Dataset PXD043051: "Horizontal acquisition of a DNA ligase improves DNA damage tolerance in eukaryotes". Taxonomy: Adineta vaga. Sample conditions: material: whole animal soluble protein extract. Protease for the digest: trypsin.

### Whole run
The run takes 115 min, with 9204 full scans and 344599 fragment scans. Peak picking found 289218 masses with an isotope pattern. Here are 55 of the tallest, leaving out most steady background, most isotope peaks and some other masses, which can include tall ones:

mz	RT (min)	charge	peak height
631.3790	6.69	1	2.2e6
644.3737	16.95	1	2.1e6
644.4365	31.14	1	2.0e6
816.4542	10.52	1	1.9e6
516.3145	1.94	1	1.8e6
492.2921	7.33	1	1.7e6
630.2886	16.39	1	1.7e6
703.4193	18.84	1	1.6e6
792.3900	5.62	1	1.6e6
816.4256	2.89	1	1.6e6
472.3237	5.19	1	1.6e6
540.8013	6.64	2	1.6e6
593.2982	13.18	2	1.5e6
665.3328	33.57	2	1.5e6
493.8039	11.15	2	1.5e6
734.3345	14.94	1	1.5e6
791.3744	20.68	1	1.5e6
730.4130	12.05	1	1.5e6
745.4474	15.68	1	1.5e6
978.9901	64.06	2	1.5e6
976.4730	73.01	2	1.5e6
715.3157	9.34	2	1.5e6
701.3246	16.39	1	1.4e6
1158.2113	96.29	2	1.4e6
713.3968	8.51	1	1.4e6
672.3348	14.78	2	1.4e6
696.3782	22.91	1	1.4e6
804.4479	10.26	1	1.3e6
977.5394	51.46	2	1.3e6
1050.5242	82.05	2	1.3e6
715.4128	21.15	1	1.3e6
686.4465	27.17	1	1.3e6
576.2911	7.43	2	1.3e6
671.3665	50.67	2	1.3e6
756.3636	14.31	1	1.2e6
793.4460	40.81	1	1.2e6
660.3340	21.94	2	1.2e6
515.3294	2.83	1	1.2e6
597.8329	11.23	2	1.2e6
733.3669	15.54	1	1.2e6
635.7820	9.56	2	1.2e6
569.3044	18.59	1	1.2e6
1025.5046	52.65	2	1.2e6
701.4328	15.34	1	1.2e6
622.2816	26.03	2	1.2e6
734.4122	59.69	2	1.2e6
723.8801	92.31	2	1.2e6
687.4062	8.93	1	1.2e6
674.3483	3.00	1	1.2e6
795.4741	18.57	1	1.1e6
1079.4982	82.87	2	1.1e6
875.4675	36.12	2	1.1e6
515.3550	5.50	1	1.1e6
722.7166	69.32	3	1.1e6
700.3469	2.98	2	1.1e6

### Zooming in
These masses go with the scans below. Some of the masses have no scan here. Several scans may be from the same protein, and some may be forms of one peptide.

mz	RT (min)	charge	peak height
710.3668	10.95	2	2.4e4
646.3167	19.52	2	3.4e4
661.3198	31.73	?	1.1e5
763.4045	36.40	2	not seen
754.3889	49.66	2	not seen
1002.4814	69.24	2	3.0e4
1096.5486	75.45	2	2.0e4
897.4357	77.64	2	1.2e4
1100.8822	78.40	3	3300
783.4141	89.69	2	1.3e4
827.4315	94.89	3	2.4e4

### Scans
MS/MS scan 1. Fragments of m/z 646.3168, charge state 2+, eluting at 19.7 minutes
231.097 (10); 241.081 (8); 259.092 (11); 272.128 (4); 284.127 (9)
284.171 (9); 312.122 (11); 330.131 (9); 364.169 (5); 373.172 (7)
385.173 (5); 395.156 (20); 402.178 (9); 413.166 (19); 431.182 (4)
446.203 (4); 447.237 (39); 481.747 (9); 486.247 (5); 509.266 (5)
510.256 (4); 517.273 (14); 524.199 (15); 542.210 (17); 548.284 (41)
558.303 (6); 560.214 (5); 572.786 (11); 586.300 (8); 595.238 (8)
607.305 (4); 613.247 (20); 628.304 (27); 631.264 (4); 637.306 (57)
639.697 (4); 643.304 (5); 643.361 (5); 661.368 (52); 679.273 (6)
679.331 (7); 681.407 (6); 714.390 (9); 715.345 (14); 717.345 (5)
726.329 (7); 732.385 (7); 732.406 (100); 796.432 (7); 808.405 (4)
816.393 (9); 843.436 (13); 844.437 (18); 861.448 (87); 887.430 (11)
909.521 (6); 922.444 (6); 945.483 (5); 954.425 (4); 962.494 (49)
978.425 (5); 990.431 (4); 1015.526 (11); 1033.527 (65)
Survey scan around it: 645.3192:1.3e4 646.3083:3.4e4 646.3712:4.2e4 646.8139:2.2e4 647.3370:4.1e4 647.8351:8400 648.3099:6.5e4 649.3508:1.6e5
Proposed sequence: EEATEALTYHK
Reliability: almost certain
From: RRM domain-containing protein (EDS130_LOCUS10303, A0A814A9H8, Adineta ricciae)
Fragment ions: 284.171: y2, 447.237: y3, 548.284: y4, 661.368: y5, 732.406: y6, 861.448: y7, 962.494: y8, 481.747: y8^2, 1033.527: y9, 517.273: y9^2, 259.092: b2, 330.131: b3, 431.182: b4, 560.214: b5, 631.264: b6, 643.361: y5-18, 714.390: y6-18, 843.436: y7-18, 844.437: y7-17, 945.483: y8-17, 1015.526: y9-18, 572.786: y10-18^2, 241.081: b2-18, 312.122: b3-18, 413.166: b4-18, 542.210: b5-18, 613.247: b6-18, 726.329: b7-18, 990.431: b9-18, 231.097: a2, 637.306: p-18^2, 373.172: int. ATEA, 402.178: int. TYH

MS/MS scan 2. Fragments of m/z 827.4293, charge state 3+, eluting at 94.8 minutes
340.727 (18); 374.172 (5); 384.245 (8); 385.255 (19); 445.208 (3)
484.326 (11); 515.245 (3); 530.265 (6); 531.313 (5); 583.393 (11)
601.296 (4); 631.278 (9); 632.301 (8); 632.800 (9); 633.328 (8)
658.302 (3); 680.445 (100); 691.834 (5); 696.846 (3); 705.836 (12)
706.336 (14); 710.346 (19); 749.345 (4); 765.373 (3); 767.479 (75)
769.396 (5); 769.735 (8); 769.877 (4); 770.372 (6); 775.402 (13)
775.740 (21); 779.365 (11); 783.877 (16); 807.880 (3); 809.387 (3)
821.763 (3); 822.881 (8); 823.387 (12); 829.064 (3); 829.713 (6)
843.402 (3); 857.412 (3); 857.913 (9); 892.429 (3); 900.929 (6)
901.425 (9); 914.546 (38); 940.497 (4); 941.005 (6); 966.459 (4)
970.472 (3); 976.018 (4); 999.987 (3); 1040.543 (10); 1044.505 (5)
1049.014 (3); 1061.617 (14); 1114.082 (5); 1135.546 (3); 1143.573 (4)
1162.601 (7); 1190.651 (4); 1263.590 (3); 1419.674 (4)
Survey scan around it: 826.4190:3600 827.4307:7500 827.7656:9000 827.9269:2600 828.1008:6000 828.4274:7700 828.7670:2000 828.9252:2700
Proposed sequence: GVPFEAGEKEVFEFFSPVVPIR
Reliability: almost certain
From: RRM domain-containing protein (EDS130_LOCUS10303, A0A814A9H8, Adineta ricciae)
Fragment ions: 385.255: y3, 484.326: y4, 583.393: y5, 680.445: y6, 340.727: y6^2, 767.479: y7, 384.245: y7^2, 914.546: y8, 1061.617: y9, 531.313: y9^2, 1190.651: y10, 940.497: y16^2, 976.018: y17^2, 1040.543: y18^2, 1114.082: y19^2, 1162.601: y20^2, 775.402: y20^3, 530.265: b5, 601.296: b6, 1044.505: b10, 1143.573: b11, 1419.674: b13, 710.346: b13^2, 783.877: b14^2, 857.412: b15^2, 900.929: b16^2, 892.429: b16-17^2, 821.763: p-17^3, 374.172: int. PFE, 445.208: int. PFEA, 775.740: y20^3 13C, 901.425: b16^2 13C, 941.005: y16^2 13C

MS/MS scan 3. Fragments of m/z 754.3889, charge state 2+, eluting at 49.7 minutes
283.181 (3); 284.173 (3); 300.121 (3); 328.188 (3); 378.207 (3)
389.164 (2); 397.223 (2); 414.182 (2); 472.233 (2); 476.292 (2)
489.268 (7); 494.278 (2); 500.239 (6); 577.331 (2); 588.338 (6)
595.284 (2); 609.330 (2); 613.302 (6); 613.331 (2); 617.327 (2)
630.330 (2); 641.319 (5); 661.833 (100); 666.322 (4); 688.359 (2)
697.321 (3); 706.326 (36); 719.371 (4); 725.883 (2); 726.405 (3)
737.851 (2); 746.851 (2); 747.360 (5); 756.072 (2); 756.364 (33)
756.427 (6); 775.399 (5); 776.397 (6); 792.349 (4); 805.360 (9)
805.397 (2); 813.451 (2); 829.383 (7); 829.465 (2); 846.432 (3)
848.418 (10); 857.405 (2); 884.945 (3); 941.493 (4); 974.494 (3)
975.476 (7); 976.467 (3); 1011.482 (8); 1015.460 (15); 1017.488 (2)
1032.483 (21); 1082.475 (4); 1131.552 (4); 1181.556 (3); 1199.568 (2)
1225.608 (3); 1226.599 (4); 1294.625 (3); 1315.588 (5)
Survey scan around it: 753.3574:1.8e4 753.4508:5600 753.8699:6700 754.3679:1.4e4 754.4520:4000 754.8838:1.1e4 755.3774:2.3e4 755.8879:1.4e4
Proposed sequence: GKPPIWYAEFGSR
Reliability: highly likely
From: RRM domain-containing protein (EDS130_LOCUS10303, A0A814A9H8, Adineta ricciae)
Fragment ions: 595.284: y5, 666.322: y6, 829.383: y7, 1015.460: y8, 1225.608: y10, 613.302: y10^2, 661.833: y11^2, 725.883: y12^2, 283.181: b3, 476.292: b5-17, 397.223: int. PIW, 494.278: int. PPIW
Likely co-fragmented peptide: ALESMQASLEAEAR (2+, m/z 753.37): 688.359: y6, 775.399: y7, 846.432: y8, 974.494: y9

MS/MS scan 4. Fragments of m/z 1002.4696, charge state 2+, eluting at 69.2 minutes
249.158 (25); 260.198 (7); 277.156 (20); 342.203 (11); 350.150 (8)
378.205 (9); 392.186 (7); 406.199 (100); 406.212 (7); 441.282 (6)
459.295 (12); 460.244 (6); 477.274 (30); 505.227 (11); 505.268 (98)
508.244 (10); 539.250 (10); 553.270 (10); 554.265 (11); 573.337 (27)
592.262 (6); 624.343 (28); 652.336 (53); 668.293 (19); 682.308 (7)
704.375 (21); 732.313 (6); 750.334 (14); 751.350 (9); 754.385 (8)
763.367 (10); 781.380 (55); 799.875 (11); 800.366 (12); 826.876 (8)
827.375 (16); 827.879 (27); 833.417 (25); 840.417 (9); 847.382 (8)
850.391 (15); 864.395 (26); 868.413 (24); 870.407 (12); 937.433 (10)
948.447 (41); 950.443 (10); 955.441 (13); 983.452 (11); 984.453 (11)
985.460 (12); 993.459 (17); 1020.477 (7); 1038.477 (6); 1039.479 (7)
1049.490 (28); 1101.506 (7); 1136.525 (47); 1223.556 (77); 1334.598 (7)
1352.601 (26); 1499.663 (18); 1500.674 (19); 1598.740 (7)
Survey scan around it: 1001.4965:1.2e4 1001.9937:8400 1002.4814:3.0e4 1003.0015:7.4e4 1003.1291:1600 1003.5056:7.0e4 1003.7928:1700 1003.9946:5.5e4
Proposed sequence: YIEVFESSTDEMNQALK
Reliability: almost certain
From: RRM domain-containing protein (EDS130_LOCUS10303, A0A814A9H8, Adineta ricciae)
Fragment ions: 260.198: y2, 459.295: y4, 573.337: y5, 704.375: y6, 833.417: y7, 948.447: y8, 1049.490: y9, 1136.525: y10, 1223.556: y11, 1352.601: y12, 1499.663: y13, 750.334: y13^2, 1598.740: y14, 799.875: y14^2, 864.395: y15^2, 277.156: b2, 406.199: b3, 505.268: b4, 652.336: b5, 781.380: b6, 868.413: b7, 955.441: b8, 441.282: y4-18, 1334.598: y12-18, 668.293: y12-17^2, 763.367: b6-18, 850.391: b7-18, 937.433: b8-18, 1038.477: b9-18, 249.158: a2, 378.205: a3, 477.274: a4, 624.343: a5, 840.417: a7, 993.459: p-18^2, 342.203: int. IEV, 505.227: int. EVFE, 1039.479: b9-18 13C, 1500.674: y13 13C

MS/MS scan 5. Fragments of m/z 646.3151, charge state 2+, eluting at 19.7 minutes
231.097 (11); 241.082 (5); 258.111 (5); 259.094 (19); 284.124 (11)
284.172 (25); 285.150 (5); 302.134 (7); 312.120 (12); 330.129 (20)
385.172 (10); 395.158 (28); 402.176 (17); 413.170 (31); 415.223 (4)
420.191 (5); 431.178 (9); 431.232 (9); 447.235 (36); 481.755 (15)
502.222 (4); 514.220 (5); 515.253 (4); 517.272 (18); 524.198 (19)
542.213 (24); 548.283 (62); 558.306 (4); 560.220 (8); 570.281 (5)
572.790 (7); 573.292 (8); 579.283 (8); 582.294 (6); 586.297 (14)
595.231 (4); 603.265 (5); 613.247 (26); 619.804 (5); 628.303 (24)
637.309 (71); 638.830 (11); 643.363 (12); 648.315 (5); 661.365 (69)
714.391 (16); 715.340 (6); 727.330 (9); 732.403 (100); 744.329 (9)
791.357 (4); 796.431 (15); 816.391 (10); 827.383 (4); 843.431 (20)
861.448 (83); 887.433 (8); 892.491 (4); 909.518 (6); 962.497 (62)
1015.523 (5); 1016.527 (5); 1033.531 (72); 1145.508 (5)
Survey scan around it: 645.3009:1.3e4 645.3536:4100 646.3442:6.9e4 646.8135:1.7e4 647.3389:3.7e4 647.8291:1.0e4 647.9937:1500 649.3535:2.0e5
The same precursor as scan 1 and at about the same time. Recurring here: that scan's y4, y5, y6, y7, y8, y8^2, y9 and y9^2.
Proposed sequence: EEATEALTYHK
Reliability: almost certain
From: RRM domain-containing protein (EDS130_LOCUS10303, A0A814A9H8, Adineta ricciae)
Fragment ions: 284.172: y2, 447.235: y3, 548.283: y4, 661.365: y5, 732.403: y6, 861.448: y7, 431.232: y7^2, 962.497: y8, 481.755: y8^2, 1033.531: y9, 517.272: y9^2, 259.094: b2, 330.129: b3, 431.178: b4, 560.220: b5, 1145.508: b10, 643.363: y5-18, 714.391: y6-18, 843.431: y7-18, 1015.523: y9-18, 572.790: y10-18^2, 241.082: b2-18, 312.120: b3-18, 413.170: b4-18, 542.213: b5-18, 613.247: b6-18, 827.383: b8-18, 231.097: a2, 302.134: a3, 637.309: p-18^2, 402.176: int. TYH, 573.292: y10-18^2 13C, 1016.527: y9-18 13C

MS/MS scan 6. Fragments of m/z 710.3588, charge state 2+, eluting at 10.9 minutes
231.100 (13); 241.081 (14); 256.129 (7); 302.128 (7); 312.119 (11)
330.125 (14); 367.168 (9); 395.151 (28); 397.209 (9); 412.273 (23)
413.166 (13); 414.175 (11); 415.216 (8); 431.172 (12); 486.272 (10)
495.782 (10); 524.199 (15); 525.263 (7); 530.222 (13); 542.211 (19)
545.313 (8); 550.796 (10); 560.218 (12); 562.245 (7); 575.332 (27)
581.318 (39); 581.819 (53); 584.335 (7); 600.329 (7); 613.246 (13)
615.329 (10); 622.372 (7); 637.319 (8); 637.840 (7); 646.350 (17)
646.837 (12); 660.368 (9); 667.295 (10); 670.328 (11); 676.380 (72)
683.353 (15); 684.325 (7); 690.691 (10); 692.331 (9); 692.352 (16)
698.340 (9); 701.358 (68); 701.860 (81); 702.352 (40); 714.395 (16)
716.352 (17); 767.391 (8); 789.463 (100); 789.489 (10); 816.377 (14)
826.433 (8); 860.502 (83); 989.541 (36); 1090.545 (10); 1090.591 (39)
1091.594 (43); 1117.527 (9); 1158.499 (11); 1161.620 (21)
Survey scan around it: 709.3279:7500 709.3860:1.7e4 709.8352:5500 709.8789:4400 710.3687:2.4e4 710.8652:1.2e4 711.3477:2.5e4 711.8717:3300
Against scan 1, the neutral mass is about 128.08 Da heavier. Recurring here: that scan's b3, b4 and b5. Moved by the same mass: scan 1's y3 to 575.332 (y4 here), y4 to 676.380 (y5 here), y5 to 789.463 (y6 here), y6 to 860.502 (y7 here), y7 to 989.541 (y8 here).
Proposed sequence: EEATEALTYHKK
Reliability: almost certain
From: RRM domain-containing protein (EDS130_LOCUS10303, A0A814A9H8, Adineta ricciae)
Fragment ions: 412.273: y3, 575.332: y4, 676.380: y5, 789.463: y6, 860.502: y7, 989.541: y8, 1090.591: y9, 1161.620: y10, 581.318: y10^2, 330.125: b3, 431.172: b4, 560.218: b5, 486.272: y8-18^2, 637.319: y11-17^2, 241.081: b2-18, 312.119: b3-18, 413.166: b4-18, 542.211: b5-18, 613.246: b6-18, 231.100: a2, 701.358: p-18^2, 581.819: y10^2 13C, 701.860: p-18^2 13C, 1091.594: y9 13C

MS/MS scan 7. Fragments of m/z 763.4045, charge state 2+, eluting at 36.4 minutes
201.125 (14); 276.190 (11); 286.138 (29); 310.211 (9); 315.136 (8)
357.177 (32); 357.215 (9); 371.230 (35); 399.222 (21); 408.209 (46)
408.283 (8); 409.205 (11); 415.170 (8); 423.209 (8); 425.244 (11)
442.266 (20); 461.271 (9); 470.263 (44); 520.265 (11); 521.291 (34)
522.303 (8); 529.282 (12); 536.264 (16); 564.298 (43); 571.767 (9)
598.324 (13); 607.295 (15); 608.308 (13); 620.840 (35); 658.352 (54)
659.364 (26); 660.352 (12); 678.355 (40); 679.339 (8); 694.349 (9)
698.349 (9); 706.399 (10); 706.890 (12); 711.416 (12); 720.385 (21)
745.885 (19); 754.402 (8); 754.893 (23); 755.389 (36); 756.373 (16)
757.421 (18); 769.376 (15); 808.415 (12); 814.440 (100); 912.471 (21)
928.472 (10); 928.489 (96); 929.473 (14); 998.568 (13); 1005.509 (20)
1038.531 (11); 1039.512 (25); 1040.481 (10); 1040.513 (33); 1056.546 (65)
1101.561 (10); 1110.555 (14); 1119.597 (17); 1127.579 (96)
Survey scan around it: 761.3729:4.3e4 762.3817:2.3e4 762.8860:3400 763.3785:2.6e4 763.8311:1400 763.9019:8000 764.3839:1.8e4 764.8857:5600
Proposed sequence: GLDIAQNGVHISSSK
Reliability: almost certain
From: RRM domain-containing protein (EDS130_LOCUS10303, A0A814A9H8, Adineta ricciae)
Fragment ions: 408.209: y4, 521.291: y5, 658.352: y6, 757.421: y7, 814.440: y8, 928.489: y9, 1056.546: y10, 1127.579: y11, 564.298: y11^2, 620.840: y12^2, 678.355: y13^2, 286.138: b3, 399.222: b4, 470.263: b5, 598.324: b6, 769.376: b8, 1005.509: b10, 1038.531: y10-18, 1039.512: y10-17, 520.265: y10-17^2, 1110.555: y11-17, 694.349: b7-18, 1101.561: b11-17, 371.230: a4, 442.266: a5, 754.402: p-18^2, 754.893: p-17^2, 201.125: int. IS, 755.389: p-17^2 13C

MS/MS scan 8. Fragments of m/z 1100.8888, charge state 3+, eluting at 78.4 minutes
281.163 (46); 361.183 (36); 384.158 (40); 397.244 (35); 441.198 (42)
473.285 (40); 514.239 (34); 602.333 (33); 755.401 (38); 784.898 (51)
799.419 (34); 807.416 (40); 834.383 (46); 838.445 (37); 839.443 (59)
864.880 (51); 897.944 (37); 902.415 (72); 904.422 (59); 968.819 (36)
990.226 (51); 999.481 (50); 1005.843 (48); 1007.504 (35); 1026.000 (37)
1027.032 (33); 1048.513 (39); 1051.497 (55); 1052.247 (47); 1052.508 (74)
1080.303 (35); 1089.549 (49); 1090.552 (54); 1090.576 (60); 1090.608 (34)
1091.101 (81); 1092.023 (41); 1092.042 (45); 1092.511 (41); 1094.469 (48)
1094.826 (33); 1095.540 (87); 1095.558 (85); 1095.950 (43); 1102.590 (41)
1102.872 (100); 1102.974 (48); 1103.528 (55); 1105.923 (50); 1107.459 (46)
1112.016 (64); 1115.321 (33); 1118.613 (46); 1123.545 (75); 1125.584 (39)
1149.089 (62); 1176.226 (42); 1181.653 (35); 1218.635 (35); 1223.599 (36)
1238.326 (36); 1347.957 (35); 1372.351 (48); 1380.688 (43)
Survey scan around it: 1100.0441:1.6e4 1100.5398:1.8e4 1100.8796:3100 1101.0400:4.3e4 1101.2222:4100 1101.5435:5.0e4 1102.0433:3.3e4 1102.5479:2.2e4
Proposed sequence: GLDIAQNGVHISSSKPAGEAFVAFANMDNALR
Reliability: about even
From: RRM domain-containing protein (EDS130_LOCUS10303, A0A814A9H8, Adineta ricciae), if the peptide is right
Fragment ions: 473.285: y4, 904.422: y8, 1051.497: y9, 1048.513: y20^2, 1092.023: y21^2, 1005.843: y29^3, 1118.613: b11, 838.445: b17^2, 1125.584: b23^2, 1090.608: a11

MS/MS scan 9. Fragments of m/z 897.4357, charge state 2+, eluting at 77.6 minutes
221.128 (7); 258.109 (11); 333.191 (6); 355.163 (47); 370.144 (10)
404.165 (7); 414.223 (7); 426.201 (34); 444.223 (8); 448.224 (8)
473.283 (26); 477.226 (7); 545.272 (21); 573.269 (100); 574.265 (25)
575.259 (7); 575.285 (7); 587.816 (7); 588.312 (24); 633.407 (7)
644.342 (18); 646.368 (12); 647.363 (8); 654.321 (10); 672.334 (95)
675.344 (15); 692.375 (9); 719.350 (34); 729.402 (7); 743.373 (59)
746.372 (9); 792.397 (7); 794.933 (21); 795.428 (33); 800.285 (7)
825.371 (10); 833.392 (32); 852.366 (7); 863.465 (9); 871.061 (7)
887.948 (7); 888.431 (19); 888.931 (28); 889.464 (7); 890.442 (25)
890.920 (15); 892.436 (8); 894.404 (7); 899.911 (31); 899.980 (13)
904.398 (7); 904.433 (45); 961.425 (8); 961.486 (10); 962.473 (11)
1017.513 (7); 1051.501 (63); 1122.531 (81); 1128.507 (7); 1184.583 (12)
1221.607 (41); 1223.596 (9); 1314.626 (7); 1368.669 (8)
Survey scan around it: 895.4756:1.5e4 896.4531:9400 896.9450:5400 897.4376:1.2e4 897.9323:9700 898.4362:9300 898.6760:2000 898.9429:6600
Proposed sequence: PAGEAFVAFANMDNALR
Reliability: almost certain
From: RRM domain-containing protein (EDS130_LOCUS10303, A0A814A9H8, Adineta ricciae)
Fragment ions: 473.283: y4, 588.312: y5, 719.350: y6, 833.392: y7, 904.433: y8, 1051.501: y9, 1122.531: y10, 1221.607: y11, 1368.669: y12, 355.163: b4, 426.201: b5, 573.269: b6, 672.334: b7, 743.373: b8, 890.442: b9, 961.486: b10, 654.321: b7-18, 545.272: a6, 644.342: a7, 888.431: p-18^2, 888.931: p-17^2, 258.109: int. AGE

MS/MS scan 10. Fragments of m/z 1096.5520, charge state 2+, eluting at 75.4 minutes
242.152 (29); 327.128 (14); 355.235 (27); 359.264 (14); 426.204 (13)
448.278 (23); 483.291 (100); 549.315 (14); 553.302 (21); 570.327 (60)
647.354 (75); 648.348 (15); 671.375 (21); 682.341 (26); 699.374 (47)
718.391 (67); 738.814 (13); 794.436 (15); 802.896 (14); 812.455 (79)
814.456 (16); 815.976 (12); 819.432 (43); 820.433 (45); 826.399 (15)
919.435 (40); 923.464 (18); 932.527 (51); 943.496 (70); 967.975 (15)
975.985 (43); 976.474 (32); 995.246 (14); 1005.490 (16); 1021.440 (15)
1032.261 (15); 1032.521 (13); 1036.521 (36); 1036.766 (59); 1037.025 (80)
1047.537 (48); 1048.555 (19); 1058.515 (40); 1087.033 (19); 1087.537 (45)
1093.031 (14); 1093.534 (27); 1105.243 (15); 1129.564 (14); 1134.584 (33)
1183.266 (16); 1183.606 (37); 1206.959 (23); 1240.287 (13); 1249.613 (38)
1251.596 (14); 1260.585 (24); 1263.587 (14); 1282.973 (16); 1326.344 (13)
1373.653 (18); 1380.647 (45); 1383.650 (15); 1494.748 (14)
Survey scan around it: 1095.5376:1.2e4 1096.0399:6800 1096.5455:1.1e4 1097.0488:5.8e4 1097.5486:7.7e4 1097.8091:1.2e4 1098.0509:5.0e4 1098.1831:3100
Proposed sequence: LQIQSELMDSDLTGC[+57.0215]QIIK
Reliability: almost certain
From: WD repeat-containing protein 55 (IZO911_LOCUS42579, A0A815PYS5, Adineta steineri)
Fragment ions: 718.391: y6, 819.432: y7, 932.527: y8, 1047.537: y9, 1134.584: y10, 1249.613: y11, 1380.647: y12, 919.435: y16^2, 975.985: y17^2, 242.152: b2, 355.235: b3, 483.291: b4, 570.327: b5, 699.374: b6, 812.455: b7, 943.496: b8, 1058.515: b9, 1260.585: b11, 1373.653: b12, 802.896: y14-18^2, 553.302: b5-17, 682.341: b6-17, 794.436: b7-18, 671.375: a6, 1087.537: p-18^2, 820.433: y7 13C

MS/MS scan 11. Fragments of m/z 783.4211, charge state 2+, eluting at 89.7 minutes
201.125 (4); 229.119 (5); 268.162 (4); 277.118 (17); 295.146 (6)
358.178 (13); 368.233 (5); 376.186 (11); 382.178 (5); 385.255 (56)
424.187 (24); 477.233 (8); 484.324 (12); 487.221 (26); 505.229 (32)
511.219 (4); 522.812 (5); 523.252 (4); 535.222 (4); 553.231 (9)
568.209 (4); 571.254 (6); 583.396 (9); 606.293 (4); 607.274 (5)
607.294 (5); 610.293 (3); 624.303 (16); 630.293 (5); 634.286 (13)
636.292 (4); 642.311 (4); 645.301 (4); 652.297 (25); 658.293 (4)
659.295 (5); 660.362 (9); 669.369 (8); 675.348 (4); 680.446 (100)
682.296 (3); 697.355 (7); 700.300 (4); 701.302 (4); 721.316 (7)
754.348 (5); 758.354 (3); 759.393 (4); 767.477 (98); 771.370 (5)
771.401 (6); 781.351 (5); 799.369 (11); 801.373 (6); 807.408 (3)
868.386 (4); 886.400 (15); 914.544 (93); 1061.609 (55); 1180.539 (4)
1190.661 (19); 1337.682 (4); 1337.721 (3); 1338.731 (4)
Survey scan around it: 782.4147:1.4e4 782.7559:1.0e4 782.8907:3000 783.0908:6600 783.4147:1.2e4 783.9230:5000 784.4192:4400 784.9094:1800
Compared with scan 2, this peptide measures about 914.44 Da lighter. Recurring here: that scan's y3, y4, y5, y6, y7, y8, y9 and y10. Shifted by that mass: that scan's b13 to 505.229 (b4 here).
Proposed sequence: EVFEFFSPVVPIR
Reliability: almost certain
From: RRM domain-containing protein (EDS130_LOCUS10303, A0A814A9H8, Adineta ricciae)
Fragment ions: 385.255: y3, 484.324: y4, 583.396: y5, 680.446: y6, 767.477: y7, 914.544: y8, 1061.609: y9, 1190.661: y10, 1337.721: y11, 669.369: y11^2, 229.119: b2, 376.186: b3, 505.229: b4, 652.297: b5, 799.369: b6, 886.400: b7, 368.233: y3-17, 660.362: y11-18^2, 358.178: b3-18, 487.221: b4-18, 634.286: b5-18, 781.351: b6-18, 868.386: b7-18, 201.125: a2, 477.233: a4, 624.303: a5, 771.370: a6, 277.118: int. FE, 295.146: int. FF, 382.178: int. FFS, 424.187: int. FEF, 511.219: int. EFFS, 523.252: int. VFEF, 571.254: int. FEFF, 1338.731: y11 13C

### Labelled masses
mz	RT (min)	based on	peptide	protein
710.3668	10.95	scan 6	EEATEALTYHKK	RRM domain-containing protein (A0A814A9H8)
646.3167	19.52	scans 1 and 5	EEATEALTYHK	RRM domain-containing protein (A0A814A9H8)
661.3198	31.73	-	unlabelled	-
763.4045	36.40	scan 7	GLDIAQNGVHISSSK	RRM domain-containing protein (A0A814A9H8)
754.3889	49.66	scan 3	GKPPIWYAEFGSR	RRM domain-containing protein (A0A814A9H8)
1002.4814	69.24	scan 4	YIEVFESSTDEMNQALK	RRM domain-containing protein (A0A814A9H8)
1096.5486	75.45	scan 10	LQIQSELMDSDLTGC[+57.0215]QIIK	WD repeat-containing protein 55 (A0A815PYS5)
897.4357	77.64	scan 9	PAGEAFVAFANMDNALR	RRM domain-containing protein (A0A814A9H8)
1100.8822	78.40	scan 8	GLDIAQNGVHISSSKPAGEAFVAFANMDNALR (uncertain)	RRM domain-containing protein (A0A814A9H8), if the peptide is right
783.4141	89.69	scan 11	EVFEFFSPVVPIR	RRM domain-containing protein (A0A814A9H8)
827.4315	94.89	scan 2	GVPFEAGEKEVFEFFSPVVPIR	RRM domain-containing protein (A0A814A9H8)

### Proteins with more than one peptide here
- Scans 1, 2, 3, 4, 5, 6, 7, 9 and 11: 8 peptides of RRM domain-containing protein (EDS130_LOCUS10303, A0A814A9H8, Adineta ricciae). These scans cover residues 82-98, 143-174, 297-318 and 327-351 of its 375 residues. Scan 8 may belong here too.